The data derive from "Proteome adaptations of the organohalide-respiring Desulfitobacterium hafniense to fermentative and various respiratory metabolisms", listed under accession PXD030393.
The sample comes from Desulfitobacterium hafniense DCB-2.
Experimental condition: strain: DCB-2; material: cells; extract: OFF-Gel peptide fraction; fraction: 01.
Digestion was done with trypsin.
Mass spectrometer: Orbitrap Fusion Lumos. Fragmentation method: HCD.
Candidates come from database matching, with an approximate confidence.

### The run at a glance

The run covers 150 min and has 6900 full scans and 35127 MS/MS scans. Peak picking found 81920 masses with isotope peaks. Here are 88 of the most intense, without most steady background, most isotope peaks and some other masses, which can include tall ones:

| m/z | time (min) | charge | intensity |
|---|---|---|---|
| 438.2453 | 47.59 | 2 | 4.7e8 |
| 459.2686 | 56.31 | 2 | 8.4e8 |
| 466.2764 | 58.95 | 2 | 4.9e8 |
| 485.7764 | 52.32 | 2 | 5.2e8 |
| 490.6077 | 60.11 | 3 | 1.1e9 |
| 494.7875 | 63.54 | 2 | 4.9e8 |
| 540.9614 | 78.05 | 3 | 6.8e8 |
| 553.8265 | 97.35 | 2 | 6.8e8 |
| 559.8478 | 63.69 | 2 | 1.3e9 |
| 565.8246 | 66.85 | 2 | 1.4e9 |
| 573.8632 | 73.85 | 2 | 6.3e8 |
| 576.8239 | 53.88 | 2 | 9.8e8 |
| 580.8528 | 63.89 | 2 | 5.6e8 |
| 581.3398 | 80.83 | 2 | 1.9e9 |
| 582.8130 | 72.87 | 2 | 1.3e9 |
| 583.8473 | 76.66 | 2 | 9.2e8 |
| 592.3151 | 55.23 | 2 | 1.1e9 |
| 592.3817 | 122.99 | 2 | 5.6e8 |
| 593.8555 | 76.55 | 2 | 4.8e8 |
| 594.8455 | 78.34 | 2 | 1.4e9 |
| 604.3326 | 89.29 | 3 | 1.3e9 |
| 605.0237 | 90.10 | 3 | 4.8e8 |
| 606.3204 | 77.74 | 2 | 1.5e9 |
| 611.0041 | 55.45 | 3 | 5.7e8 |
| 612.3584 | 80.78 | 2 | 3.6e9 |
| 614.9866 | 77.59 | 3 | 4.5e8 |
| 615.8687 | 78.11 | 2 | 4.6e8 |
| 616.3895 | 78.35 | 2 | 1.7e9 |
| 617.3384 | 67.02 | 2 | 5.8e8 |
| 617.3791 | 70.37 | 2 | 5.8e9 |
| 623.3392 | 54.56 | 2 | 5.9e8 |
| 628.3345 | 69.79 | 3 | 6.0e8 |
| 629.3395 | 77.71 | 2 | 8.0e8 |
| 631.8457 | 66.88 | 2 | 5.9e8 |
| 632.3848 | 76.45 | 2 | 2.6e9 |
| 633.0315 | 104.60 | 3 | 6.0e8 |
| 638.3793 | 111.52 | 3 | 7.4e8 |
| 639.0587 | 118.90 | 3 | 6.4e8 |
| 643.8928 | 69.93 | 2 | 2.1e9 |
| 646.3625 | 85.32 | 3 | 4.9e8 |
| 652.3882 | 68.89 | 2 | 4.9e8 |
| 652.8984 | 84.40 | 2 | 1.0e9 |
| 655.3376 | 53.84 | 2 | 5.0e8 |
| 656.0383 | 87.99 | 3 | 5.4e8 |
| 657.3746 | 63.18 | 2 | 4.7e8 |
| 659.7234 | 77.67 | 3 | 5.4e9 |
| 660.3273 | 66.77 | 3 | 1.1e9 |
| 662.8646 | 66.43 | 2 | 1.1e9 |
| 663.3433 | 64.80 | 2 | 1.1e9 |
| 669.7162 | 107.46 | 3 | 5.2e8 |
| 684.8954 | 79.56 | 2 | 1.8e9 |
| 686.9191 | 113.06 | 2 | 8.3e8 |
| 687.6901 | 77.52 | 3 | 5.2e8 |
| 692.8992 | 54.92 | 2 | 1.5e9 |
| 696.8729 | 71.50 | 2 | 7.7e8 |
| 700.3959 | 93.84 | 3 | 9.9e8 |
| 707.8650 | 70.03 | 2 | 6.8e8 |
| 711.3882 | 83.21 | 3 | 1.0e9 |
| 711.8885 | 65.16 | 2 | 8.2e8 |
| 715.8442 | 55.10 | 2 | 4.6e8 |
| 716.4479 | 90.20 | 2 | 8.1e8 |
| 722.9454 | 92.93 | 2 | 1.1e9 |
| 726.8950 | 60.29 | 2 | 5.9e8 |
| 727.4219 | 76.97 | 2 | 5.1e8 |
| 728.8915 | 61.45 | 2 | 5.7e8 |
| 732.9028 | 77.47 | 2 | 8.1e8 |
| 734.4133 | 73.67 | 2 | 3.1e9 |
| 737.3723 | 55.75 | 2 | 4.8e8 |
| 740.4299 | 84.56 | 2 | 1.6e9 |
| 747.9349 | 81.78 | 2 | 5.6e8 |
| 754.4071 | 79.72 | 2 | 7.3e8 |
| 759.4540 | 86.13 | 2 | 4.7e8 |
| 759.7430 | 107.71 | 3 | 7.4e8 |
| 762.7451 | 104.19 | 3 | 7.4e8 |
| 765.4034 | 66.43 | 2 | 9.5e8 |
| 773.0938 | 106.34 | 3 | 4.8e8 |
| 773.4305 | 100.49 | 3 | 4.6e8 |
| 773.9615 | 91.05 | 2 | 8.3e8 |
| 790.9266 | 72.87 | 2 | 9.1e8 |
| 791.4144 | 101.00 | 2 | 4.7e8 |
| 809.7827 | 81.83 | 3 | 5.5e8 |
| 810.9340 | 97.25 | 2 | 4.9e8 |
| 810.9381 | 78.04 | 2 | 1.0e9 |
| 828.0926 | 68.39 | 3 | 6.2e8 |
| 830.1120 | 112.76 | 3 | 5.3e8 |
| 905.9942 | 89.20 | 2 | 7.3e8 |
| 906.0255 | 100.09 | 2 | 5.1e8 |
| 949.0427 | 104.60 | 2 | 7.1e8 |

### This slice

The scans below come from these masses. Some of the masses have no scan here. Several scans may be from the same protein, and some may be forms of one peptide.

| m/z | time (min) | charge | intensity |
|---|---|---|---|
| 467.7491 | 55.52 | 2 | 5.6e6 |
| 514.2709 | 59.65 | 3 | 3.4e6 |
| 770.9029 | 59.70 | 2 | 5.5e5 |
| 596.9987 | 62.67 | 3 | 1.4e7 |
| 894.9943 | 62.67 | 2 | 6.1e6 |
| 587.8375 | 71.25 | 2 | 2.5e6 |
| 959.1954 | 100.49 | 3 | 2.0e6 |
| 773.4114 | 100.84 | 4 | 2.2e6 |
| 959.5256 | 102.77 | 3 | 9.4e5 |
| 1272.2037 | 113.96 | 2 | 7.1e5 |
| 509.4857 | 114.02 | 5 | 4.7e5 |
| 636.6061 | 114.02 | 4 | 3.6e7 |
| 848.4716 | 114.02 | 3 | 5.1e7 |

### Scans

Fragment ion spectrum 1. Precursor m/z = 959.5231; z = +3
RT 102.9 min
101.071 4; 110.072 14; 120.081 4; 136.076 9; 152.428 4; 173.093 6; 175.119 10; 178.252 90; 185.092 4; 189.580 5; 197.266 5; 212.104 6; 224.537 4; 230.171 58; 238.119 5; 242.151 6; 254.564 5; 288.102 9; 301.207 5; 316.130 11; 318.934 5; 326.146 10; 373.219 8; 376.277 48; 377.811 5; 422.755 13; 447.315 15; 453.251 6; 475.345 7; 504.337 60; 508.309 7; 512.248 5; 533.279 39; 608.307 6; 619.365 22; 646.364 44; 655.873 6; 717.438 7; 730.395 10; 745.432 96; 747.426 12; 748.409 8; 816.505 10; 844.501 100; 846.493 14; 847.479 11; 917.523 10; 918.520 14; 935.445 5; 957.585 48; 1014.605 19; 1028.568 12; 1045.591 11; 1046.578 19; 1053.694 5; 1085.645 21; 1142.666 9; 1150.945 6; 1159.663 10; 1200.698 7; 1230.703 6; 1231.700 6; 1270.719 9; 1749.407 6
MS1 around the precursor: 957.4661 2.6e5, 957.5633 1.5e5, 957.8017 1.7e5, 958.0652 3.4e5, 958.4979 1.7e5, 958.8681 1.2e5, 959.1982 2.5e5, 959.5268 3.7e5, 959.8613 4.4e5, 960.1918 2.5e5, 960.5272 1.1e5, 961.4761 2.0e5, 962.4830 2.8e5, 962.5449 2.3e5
Marked peaks: 101.071 [Q immonium], 173.093 [int. TA], 230.171 [whole tag], 242.151 [int. IGA], 376.277 [y1], 447.315 [y2], 504.337 [y3], 533.279 [b3], 619.365 [y4], 646.364 [b4], 717.438 [a5], 730.395 [y5-NH3], 745.432 [b5], 747.426 [y5], 816.505 [a6], 844.501 [b6], 846.493 [y6], 917.523 [y7], 957.585 [b7], 1014.605 [b8], 1028.568 [y8-H2O], 1046.578 [y8], 1085.645 [b9], 1142.666 [b10], 1159.663 [y9], 1230.703 [y10], 1231.700 [y10 isotope], 1270.719 [b12]
Best hit: (tmt)-STDIVVIGAGGAGM(ox)TAAIQ(deam)AVQDGAK(tmt), 85% or (tmt)-STDIVVIGAGGAGM(ox)TAAIQAVQ(deam)DGAK(tmt), 10%
From: Urocanate reductase (Dhaf_4309, B8FUP4)

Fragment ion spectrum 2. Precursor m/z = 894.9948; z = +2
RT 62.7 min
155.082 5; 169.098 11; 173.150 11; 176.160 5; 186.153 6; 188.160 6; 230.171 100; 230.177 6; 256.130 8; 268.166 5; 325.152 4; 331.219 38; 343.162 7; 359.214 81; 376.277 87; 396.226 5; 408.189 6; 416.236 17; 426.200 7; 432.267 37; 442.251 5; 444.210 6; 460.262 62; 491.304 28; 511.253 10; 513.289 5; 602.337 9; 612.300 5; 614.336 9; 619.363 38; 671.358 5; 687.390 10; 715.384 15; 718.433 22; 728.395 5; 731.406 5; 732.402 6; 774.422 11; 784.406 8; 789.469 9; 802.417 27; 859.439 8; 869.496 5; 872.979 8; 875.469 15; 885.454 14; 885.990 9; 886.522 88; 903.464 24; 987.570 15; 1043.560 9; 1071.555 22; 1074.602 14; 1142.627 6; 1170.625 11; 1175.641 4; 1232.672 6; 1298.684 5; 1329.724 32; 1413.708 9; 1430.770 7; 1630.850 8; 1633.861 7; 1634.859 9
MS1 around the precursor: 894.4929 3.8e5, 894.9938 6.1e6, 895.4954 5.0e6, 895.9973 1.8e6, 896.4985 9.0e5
Marked peaks: 155.082 [int. PG], 169.098 [int. PA], 230.171 [whole tag], 256.130 [int. TPG], 268.166 [int. PAV], 331.219 [a1], 343.162 [int. VQD], 359.214 [b1], 376.277 [y1], 396.226 [int. PAVQ], 432.267 [a2], 442.251 [b2-H2O], 444.210 [int. PGTST], 460.262 [b2], 491.304 [y2], 511.253 [int. PAVQD], 602.337 [y3-NH3], 614.336 [b4], 619.363 [y3], 687.390 [a5], 715.384 [b5], 718.433 [y4], 774.422 [a6], 784.406 [b6-H2O], 789.469 [y5], 802.417 [b6], 869.496 [y6-NH3], 875.469 [a7], 885.454 [b7-H2O], 885.990 [prec-H2O 2+], 886.522 [y6], 903.464 [b7], 987.570 [y7], 1043.560 [a9], 1071.555 [b9], 1074.602 [y8], 1142.627 [a10], 1170.625 [b10], 1175.641 [y9], 1232.672 [y10], 1298.684 [b11], 1329.724 [y11], 1413.708 [b12], 1430.770 [y12]
Best hit: (tmt)-ETPGTSTPAVQDK(tmt), 99%
From: Urocanate reductase (Dhaf_4309, B8FUP4)

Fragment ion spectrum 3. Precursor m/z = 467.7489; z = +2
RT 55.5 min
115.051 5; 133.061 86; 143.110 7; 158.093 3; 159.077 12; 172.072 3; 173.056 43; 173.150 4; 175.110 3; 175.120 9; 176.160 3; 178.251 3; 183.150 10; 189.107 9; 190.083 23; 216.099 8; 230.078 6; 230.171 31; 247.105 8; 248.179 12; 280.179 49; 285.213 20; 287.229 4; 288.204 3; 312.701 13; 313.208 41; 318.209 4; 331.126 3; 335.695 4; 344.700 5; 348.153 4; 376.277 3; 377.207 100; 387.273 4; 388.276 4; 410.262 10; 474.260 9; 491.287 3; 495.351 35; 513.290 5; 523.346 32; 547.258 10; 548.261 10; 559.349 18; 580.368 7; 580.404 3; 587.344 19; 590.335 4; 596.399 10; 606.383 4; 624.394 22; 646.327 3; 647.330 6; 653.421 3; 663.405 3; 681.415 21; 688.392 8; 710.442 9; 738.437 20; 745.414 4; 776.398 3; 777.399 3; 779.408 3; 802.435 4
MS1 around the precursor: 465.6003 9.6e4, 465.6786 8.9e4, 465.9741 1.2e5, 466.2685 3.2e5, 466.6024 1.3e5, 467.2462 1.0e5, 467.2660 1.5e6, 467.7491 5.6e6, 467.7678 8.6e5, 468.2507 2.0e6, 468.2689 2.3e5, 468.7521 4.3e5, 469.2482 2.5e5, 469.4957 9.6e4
Marked peaks: 115.051 [y1-H2O], 133.061 [y1], 172.072 [y2-H2O], 173.056 [y2-NH3], 190.083 [y2], 216.099 [int. TGG], 230.078 [y3-NH3], 230.171 [whole tag], 247.105 [y3], 331.126 [y4-NH3], 348.153 [y4], 377.207 [b1], 410.262 [b2-CH4SO], 474.260 [b2], 523.346 [b3-CH4SO], 559.349 [a3], 587.344 [b3], 624.394 [b4-CH4SO], 681.415 [b5-CH4SO], 688.392 [b4], 738.437 [b6-CH4SO], 745.414 [b5], 802.435 [b6]
Best hit: (tmt)-M(ox)PITGGN, 99%
From: Urocanate reductase (Dhaf_4309, B8FUP4)

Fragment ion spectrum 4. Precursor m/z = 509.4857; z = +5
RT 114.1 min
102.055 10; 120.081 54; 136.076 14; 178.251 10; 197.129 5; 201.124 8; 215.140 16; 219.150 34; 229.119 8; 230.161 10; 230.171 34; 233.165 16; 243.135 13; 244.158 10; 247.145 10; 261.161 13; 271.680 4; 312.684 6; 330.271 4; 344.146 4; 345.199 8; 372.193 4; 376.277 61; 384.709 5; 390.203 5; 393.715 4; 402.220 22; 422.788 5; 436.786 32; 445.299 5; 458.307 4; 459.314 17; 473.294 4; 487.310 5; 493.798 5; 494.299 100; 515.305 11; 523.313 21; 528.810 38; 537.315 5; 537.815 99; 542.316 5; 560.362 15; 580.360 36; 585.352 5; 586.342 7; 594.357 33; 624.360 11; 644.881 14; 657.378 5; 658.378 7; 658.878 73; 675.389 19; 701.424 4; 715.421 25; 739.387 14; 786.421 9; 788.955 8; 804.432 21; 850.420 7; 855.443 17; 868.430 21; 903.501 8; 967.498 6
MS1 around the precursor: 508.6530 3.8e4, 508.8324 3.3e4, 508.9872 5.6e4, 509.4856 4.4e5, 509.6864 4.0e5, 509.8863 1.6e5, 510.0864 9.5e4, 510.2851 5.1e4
Marked peaks: 102.055 [E immonium], 120.081 [F immonium], 201.124 [int. SI], 215.140 [int. IE-CO], 219.150 [int. FV-CO], 229.119 [int. VE], 230.171 [whole tag], 233.165 [int. LF-CO], 243.135 [int. IE], 247.145 [int. FV], 261.161 [int. LF], 312.684 [y3 2+], 344.146 [int. VED], 345.199 [b1], 372.193 [int. ELF-H2O], 376.277 [y1], 390.203 [int. ELF], 402.220 [b2], 436.786 [b4 2+], 445.299 [int. K(tmt)D-CO], 459.314 [y2-CH4SO], 473.294 [int. K(tmt)D], 487.310 [a3], 494.299 [b5 2+], 515.305 [b3], 523.313 [y2], 528.810 [b6-H2O 2+], 537.815 [b6 2+], 560.362 [y3-CH4SO], 585.352 [b7-H2O 2+], 594.357 [b7 2+], 624.360 [y3], 658.878 [b8 2+], 675.389 [y4-CH4SO], 715.421 [b9 2+], 739.387 [y4], 788.955 [b10 2+], 804.432 [y5-CH4SO], 850.420 [y5-H2O], 868.430 [y5], 903.501 [y6-CH4SO], 967.498 [y6]
Best hit: (tmt)-DGIK(tmt)DSIELFVEDTM(ox)K(tmt), 99%
From: Urocanate reductase (Dhaf_4309, B8FUP4)

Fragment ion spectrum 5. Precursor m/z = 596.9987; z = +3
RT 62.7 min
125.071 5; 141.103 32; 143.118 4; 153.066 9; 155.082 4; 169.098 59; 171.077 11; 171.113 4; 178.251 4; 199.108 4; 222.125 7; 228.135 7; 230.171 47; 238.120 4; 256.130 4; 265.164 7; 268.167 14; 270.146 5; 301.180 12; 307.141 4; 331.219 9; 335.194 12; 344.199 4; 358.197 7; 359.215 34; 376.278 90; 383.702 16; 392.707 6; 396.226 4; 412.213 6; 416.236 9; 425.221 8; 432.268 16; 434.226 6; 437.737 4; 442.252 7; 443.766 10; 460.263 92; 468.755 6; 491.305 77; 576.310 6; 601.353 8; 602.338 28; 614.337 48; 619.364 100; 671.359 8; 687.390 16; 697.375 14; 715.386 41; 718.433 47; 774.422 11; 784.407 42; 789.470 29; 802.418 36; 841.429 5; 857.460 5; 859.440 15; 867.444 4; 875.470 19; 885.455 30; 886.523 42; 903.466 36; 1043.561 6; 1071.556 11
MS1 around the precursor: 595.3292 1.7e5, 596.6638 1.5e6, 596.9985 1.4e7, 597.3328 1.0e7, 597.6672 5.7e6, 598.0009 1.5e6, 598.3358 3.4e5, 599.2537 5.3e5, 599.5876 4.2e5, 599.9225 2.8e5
Same neutral mass as scan 2, at another charge and at about the same time. Shared peaks include scan 2's b7, b9, y1, y2, y3, y4, y5 and y6.
Marked peaks: 141.103 [int. PA-CO], 143.118 [int. AV-CO], 155.082 [int. PG], 169.098 [int. PA], 171.113 [int. AV], 199.108 [int. TP], 228.135 [int. VQ], 230.171 [whole tag], 238.120 [int. TPG-H2O], 256.130 [int. TPG], 268.167 [int. PAV], 270.146 [int. TPA], 301.180 [y3-H2O 2+], 331.219 [a1], 359.215 [b1], 376.278 [y1], 396.226 [int. PAVQ], 432.268 [a2], 442.252 [b2-H2O], 443.766 [y6 2+], 460.263 [b2], 491.305 [y2], 601.353 [y3-H2O], 602.338 [y3-NH3], 614.337 [b4], 619.364 [y3], 687.390 [a5], 697.375 [b5-H2O], 715.386 [b5], 718.433 [y4], 774.422 [a6], 784.407 [b6-H2O], 789.470 [y5], 802.418 [b6], 875.470 [a7], 885.455 [b7-H2O], 886.523 [y6], 903.466 [b7], 1043.561 [a9], 1071.556 [b9]
Best hit: (tmt)-ETPGTSTPAVQDK(tmt), 99%
From: Urocanate reductase (Dhaf_4309, B8FUP4)

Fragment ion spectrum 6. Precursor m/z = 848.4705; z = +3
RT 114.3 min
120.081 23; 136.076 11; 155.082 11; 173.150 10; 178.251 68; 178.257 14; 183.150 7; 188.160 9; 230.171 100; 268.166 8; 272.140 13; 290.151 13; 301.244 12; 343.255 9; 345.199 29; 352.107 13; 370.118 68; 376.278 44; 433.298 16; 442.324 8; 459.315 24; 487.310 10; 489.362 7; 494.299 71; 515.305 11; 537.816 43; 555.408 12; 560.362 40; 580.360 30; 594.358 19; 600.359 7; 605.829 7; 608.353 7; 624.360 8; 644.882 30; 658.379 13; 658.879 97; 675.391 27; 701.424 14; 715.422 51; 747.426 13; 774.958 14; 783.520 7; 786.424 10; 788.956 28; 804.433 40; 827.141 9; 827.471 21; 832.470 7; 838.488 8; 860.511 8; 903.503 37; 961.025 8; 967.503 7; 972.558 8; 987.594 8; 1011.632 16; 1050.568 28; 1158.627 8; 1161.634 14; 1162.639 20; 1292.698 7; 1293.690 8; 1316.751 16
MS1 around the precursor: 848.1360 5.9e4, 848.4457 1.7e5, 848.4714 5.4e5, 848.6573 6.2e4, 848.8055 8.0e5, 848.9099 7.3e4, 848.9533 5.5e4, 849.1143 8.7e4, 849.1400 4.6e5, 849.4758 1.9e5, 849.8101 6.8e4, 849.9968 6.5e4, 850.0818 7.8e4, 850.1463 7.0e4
Same neutral mass as scan 4, in a different charge state and at about the same time. Shared peaks include that scan's b6 2+, b7 2+, b8 2+, b9 2+, b10 2+, y1, y3 and y6.
Marked peaks: 120.081 [F immonium], 230.171 [whole tag], 345.199 [b1], 376.278 [y1], 459.315 [y2-CH4SO], 487.310 [a3], 494.299 [b5 2+], 515.305 [b3], 537.816 [b6 2+], 560.362 [y3-CH4SO], 594.358 [b7 2+], 624.360 [y3], 658.879 [b8 2+], 675.391 [y4-CH4SO], 715.422 [b9 2+], 788.956 [b10 2+], 804.433 [y5-CH4SO], 827.141 [prec-CH4SO 3+], 827.471 [prec-CH4SO 3+ isotope], 838.488 [b11 2+], 903.503 [y6-CH4SO], 967.503 [y6], 987.594 [b5], 1050.568 [y7-CH4SO], 1292.698 [y9-CH4SO], 1293.690 [y9-CH4SO isotope], 1316.751 [b8]
Best hit: (tmt)-DGIK(tmt)DSIELFVEDTM(ox)K(tmt), 99%
From: Urocanate reductase (Dhaf_4309, B8FUP4)

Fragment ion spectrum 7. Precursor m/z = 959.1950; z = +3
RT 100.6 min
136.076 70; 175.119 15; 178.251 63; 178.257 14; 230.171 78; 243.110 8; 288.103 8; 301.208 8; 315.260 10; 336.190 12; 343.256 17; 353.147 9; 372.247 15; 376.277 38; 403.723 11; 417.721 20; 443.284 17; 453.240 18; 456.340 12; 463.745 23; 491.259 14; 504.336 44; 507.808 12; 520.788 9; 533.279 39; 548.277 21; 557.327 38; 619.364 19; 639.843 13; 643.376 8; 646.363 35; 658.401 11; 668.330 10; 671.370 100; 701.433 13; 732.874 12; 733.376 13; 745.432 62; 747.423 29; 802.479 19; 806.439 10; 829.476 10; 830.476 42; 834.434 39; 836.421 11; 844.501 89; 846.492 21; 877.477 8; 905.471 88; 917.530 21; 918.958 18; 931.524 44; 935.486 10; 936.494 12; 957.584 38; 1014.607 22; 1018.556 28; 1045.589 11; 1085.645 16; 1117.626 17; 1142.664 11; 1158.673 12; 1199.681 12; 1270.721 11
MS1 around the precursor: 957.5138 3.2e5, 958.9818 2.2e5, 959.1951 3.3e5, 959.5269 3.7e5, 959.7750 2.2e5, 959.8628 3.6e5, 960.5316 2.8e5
Relative to scan 1, this peptide measures about 0.98 Da lighter. Shared peaks include that scan's b10, b12, y1, y3, y4, y5, y6 and y7. Moved by the same mass: that scan's y8 to 1045.589, y9 to 1158.673.
Marked peaks: 230.171 [whole tag], 243.110 [int. GAGG], 376.277 [y1], 504.336 [y3], 533.279 [b3], 619.364 [y4], 646.363 [b4], 745.432 [b5], 747.423 [y5], 844.501 [b6], 846.492 [y6], 917.530 [y7], 957.584 [b7], 1014.607 [b8], 1045.589 [y8], 1085.645 [b9], 1142.664 [b10], 1158.673 [y9], 1199.681 [b11], 1270.721 [b12]
Best hit: (tmt)-STDIVVIGAGGAGM(ox)TAAIQAVQDGAK(tmt), 99%
From: Urocanate reductase (Dhaf_4309, B8FUP4)

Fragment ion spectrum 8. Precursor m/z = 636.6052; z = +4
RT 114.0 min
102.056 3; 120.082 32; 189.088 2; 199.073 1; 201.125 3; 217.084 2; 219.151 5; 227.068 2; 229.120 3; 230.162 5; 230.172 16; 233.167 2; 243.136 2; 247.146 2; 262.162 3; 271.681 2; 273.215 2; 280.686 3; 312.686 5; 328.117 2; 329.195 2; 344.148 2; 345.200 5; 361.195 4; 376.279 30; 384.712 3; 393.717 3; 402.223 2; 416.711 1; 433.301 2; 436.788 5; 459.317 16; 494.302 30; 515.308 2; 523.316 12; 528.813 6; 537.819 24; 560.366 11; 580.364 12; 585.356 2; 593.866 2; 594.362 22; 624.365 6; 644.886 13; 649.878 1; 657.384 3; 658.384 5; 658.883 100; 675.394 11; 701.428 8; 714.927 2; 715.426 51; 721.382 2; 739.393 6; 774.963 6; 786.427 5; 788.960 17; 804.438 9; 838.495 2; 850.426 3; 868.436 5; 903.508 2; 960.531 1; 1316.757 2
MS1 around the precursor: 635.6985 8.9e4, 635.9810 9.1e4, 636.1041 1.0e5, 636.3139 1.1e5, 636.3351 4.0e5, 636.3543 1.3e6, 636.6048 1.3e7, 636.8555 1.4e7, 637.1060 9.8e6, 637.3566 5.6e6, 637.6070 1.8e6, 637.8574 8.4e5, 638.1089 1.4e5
Same neutral mass as scan 4, in a different charge state and at about the same time. Recurring here: scan 4's b9 2+, b10 2+, y1, y2, y3, y3 2+, y4 and y5.
Marked peaks: 102.056 [E immonium], 120.082 [F immonium], 189.088 [int. DT-CO], 199.073 [int. DT-H2O], 201.125 [int. SI], 217.084 [int. DT], 219.151 [int. FV-CO], 229.120 [int. VE], 230.162 [y2-CH4SO 2+], 230.172 [whole tag], 243.136 [int. IE], 247.146 [int. FV], 262.162 [y2 2+], 280.686 [y3-CH4SO 2+], 312.686 [y3 2+], 344.148 [int. VED], 345.200 [b1], 361.195 [y4-H2O 2+], 376.279 [y1], 402.223 [b2], 436.788 [b4 2+], 459.317 [y2-CH4SO], 494.302 [b5 2+], 515.308 [b3], 523.316 [y2], 528.813 [b6-H2O 2+], 537.819 [b6 2+], 560.366 [y3-CH4SO], 585.356 [b7-H2O 2+], 594.362 [b7 2+], 624.365 [y3], 649.878 [b8-H2O 2+], 658.883 [b8 2+], 675.394 [y4-CH4SO], 715.426 [b9 2+], 721.382 [y4-H2O], 739.393 [y4], 788.960 [b10 2+], 804.438 [y5-CH4SO], 838.495 [b11 2+], 850.426 [y5-H2O], 868.436 [y5], 903.508 [y6-CH4SO], 960.531 [b13 2+], 1316.757 [b8]
Best hit: (tmt)-DGIK(tmt)DSIELFVEDTM(ox)K(tmt), 99%
From: Urocanate reductase (Dhaf_4309, B8FUP4)

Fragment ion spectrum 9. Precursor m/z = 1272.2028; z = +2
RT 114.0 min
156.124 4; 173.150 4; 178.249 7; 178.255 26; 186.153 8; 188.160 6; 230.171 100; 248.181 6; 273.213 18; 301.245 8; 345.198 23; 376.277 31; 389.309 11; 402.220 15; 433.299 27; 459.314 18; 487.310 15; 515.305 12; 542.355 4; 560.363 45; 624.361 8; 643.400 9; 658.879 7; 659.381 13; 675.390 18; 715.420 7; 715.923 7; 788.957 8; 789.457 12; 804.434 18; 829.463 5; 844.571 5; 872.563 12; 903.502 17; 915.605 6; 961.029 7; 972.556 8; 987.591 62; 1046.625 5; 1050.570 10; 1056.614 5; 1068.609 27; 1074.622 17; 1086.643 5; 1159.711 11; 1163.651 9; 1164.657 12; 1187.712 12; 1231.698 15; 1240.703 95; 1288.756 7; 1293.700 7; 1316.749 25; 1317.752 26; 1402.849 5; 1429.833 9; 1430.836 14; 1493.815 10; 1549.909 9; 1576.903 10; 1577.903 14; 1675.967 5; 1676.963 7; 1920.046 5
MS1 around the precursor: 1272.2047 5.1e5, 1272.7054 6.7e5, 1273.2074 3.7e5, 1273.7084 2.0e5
Same neutral mass as scan 8, at another charge and at about the same time. Recurring here: that scan's b2, b3, b8, b8 2+, b9 2+, b10 2+, y1 and y3.
Marked peaks: 230.171 [whole tag], 345.198 [b1], 376.277 [y1], 402.220 [b2], 459.314 [y2-CH4SO], 487.310 [a3], 515.305 [b3], 560.363 [y3-CH4SO], 624.361 [y3], 643.400 [int. GIK(tmt)D], 658.879 [b8 2+], 675.390 [y4-CH4SO], 715.420 [b9 2+], 715.923 [b9 2+ isotope], 788.957 [b10 2+], 789.457 [b10 2+ isotope], 804.434 [y5-CH4SO], 844.571 [a4], 872.563 [b4], 903.502 [y6-CH4SO], 987.591 [b5], 1046.625 [a6], 1050.570 [y7-CH4SO], 1056.614 [b6-H2O], 1074.622 [b6], 1159.711 [a7], 1163.651 [y8-CH4SO], 1164.657 [y8-CH4SO isotope], 1187.712 [b7], 1288.756 [a8], 1316.749 [b8], 1317.752 [b8 isotope], 1429.833 [b9], 1430.836 [b9 isotope], 1576.903 [b10], 1577.903 [b10 isotope], 1675.967 [b11], 1676.963 [b11 isotope], 1920.046 [b13]
Best hit: (tmt)-DGIK(tmt)DSIELFVEDTM(ox)K(tmt), 99%
From: Urocanate reductase (Dhaf_4309, B8FUP4)

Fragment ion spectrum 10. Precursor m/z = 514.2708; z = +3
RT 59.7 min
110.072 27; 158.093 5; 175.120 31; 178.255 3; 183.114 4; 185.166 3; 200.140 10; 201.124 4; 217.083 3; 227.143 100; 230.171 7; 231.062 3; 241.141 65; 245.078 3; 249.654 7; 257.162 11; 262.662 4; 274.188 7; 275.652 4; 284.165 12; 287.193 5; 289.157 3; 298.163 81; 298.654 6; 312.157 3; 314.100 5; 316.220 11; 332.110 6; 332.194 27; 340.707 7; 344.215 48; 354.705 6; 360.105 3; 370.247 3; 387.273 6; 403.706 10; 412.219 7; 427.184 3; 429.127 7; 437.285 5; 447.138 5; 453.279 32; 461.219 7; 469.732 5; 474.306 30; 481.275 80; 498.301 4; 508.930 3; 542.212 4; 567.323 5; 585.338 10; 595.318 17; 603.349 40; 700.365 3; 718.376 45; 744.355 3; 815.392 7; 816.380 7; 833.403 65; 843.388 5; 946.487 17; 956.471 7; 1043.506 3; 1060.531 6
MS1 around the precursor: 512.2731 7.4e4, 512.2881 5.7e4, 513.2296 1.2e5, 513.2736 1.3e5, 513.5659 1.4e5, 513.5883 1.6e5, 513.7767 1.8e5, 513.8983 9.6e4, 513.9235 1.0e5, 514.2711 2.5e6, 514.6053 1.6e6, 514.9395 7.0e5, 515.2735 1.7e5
Marked peaks: 110.072 [H immonium], 158.093 [y1-NH3], 175.120 [y1], 183.114 [int. SL-H2O], 201.124 [int. SL], 217.083 [int. ES], 230.171 [whole tag], 231.062 [int. N(deam)D], 241.141 [b3 2+], 245.078 [int. DE], 257.162 [y2-NH3], 274.188 [y2], 287.193 [b1], 289.157 [b4-H2O 2+], 298.163 [b4 2+], 314.100 [int. DES-H2O], 316.220 [a2], 332.110 [int. DES], 344.215 [b2], 354.705 [b5 2+], 360.105 [int. N(deam)DE], 370.247 [y3-NH3], 387.273 [y3], 403.706 [b6-NH3 2+], 412.219 [b6 2+], 447.138 [int. N(deam)DES], 453.279 [a3], 461.219 [b7-NH3 2+], 469.732 [b7 2+], 474.306 [y4], 481.275 [b3], 567.323 [a4], 585.338 [y5-H2O], 595.318 [b4], 603.349 [y5], 700.365 [y6-H2O], 718.376 [y6], 815.392 [y7-H2O], 816.380 [y7-NH3], 833.403 [y7], 946.487 [y8], 1043.506 [y9-NH3], 1060.531 [y9]
Best hit: (tmt)-GGHNLN(deam)DESLVR, 99%
From: Urocanate reductase (Dhaf_4309, B8FUP4)

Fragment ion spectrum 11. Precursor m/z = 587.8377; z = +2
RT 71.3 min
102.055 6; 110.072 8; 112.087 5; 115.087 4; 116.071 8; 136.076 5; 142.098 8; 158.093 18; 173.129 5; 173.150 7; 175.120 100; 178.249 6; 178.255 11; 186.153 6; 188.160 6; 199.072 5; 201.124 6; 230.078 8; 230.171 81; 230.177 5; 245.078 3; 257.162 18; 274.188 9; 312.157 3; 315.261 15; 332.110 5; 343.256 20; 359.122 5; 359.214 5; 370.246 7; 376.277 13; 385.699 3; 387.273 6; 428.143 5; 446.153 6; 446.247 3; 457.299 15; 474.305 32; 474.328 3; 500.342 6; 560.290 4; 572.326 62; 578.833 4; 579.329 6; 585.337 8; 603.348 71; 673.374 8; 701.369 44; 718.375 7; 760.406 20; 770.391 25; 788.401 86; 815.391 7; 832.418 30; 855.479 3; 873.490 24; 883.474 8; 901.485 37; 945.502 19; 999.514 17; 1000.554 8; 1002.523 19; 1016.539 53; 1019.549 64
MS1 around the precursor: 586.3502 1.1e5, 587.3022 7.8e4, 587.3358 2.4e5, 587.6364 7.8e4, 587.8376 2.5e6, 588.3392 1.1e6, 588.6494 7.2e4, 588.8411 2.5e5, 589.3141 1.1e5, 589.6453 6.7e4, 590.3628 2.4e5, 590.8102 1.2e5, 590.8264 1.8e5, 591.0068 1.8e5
Relative to scan 10, this peptide measures about 366.13 Da lighter. Recurring here: scan 10's y1, y2, y3, y4, y5 and y6.
Marked peaks: 102.055 [E immonium], 112.087 [R-NH3 immonium], 158.093 [y1-NH3], 173.129 [int. SL-CO], 175.120 [y1], 201.124 [int. SL], 230.078 [int. ND], 230.171 [whole tag], 245.078 [int. DE], 257.162 [y2-NH3], 274.188 [y2], 315.261 [a1], 332.110 [int. DES], 343.256 [b1], 359.122 [int. NDE], 370.246 [y3-NH3], 387.273 [y3], 446.153 [int. NDES], 457.299 [b2], 474.305 [y4], 572.326 [b3], 578.833 [prec-H2O 2+], 579.329 [prec-NH3 2+], 585.337 [y5-H2O], 603.348 [y5], 673.374 [a4], 701.369 [b4], 718.375 [y6], 760.406 [a5], 770.391 [b5-H2O], 788.401 [b5], 815.391 [y7-NH3], 832.418 [y7], 873.490 [a6], 883.474 [b6-H2O], 901.485 [b6], 1000.554 [b7]
Best hit: (tmt)-LNDESLVR, 99%
From: Urocanate reductase (Dhaf_4309, B8FUP4)

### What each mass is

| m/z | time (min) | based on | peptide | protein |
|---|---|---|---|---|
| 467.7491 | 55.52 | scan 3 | (tmt)-M(ox)PITGGN | Urocanate reductase (B8FUP4) |
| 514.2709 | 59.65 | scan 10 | (tmt)-GGHNLN(deam)DESLVR | Urocanate reductase (B8FUP4) |
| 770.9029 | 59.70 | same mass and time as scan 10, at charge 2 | (tmt)-GGHNLN(deam)DESLVR | Urocanate reductase (B8FUP4) |
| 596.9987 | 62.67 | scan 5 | (tmt)-ETPGTSTPAVQDK(tmt) | Urocanate reductase (B8FUP4) |
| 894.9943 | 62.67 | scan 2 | (tmt)-ETPGTSTPAVQDK(tmt) | Urocanate reductase (B8FUP4) |
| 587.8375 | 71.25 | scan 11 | (tmt)-LNDESLVR | Urocanate reductase (B8FUP4) |
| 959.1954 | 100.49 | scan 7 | (tmt)-STDIVVIGAGGAGM(ox)TAAIQAVQDGAK(tmt) | Urocanate reductase (B8FUP4) |
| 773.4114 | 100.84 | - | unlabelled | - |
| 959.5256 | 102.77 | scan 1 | (tmt)-STDIVVIGAGGAGM(ox)TAAIQ(deam)AVQDGAK(tmt) (site uncertain) | Urocanate reductase (B8FUP4) |
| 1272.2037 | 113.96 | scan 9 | (tmt)-DGIK(tmt)DSIELFVEDTM(ox)K(tmt) | Urocanate reductase (B8FUP4) |
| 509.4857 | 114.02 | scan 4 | (tmt)-DGIK(tmt)DSIELFVEDTM(ox)K(tmt) | Urocanate reductase (B8FUP4) |
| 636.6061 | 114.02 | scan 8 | (tmt)-DGIK(tmt)DSIELFVEDTM(ox)K(tmt) | Urocanate reductase (B8FUP4) |
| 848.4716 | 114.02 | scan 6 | (tmt)-DGIK(tmt)DSIELFVEDTM(ox)K(tmt) | Urocanate reductase (B8FUP4) |

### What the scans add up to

- Scans 1, 2, 3, 4, 5, 6, 7, 8, 9, 10 and 11: 6 peptides of Urocanate reductase (Dhaf_4309, B8FUP4). These scans cover residues 29-67, 75-81 and 100-127 of its 598 residues.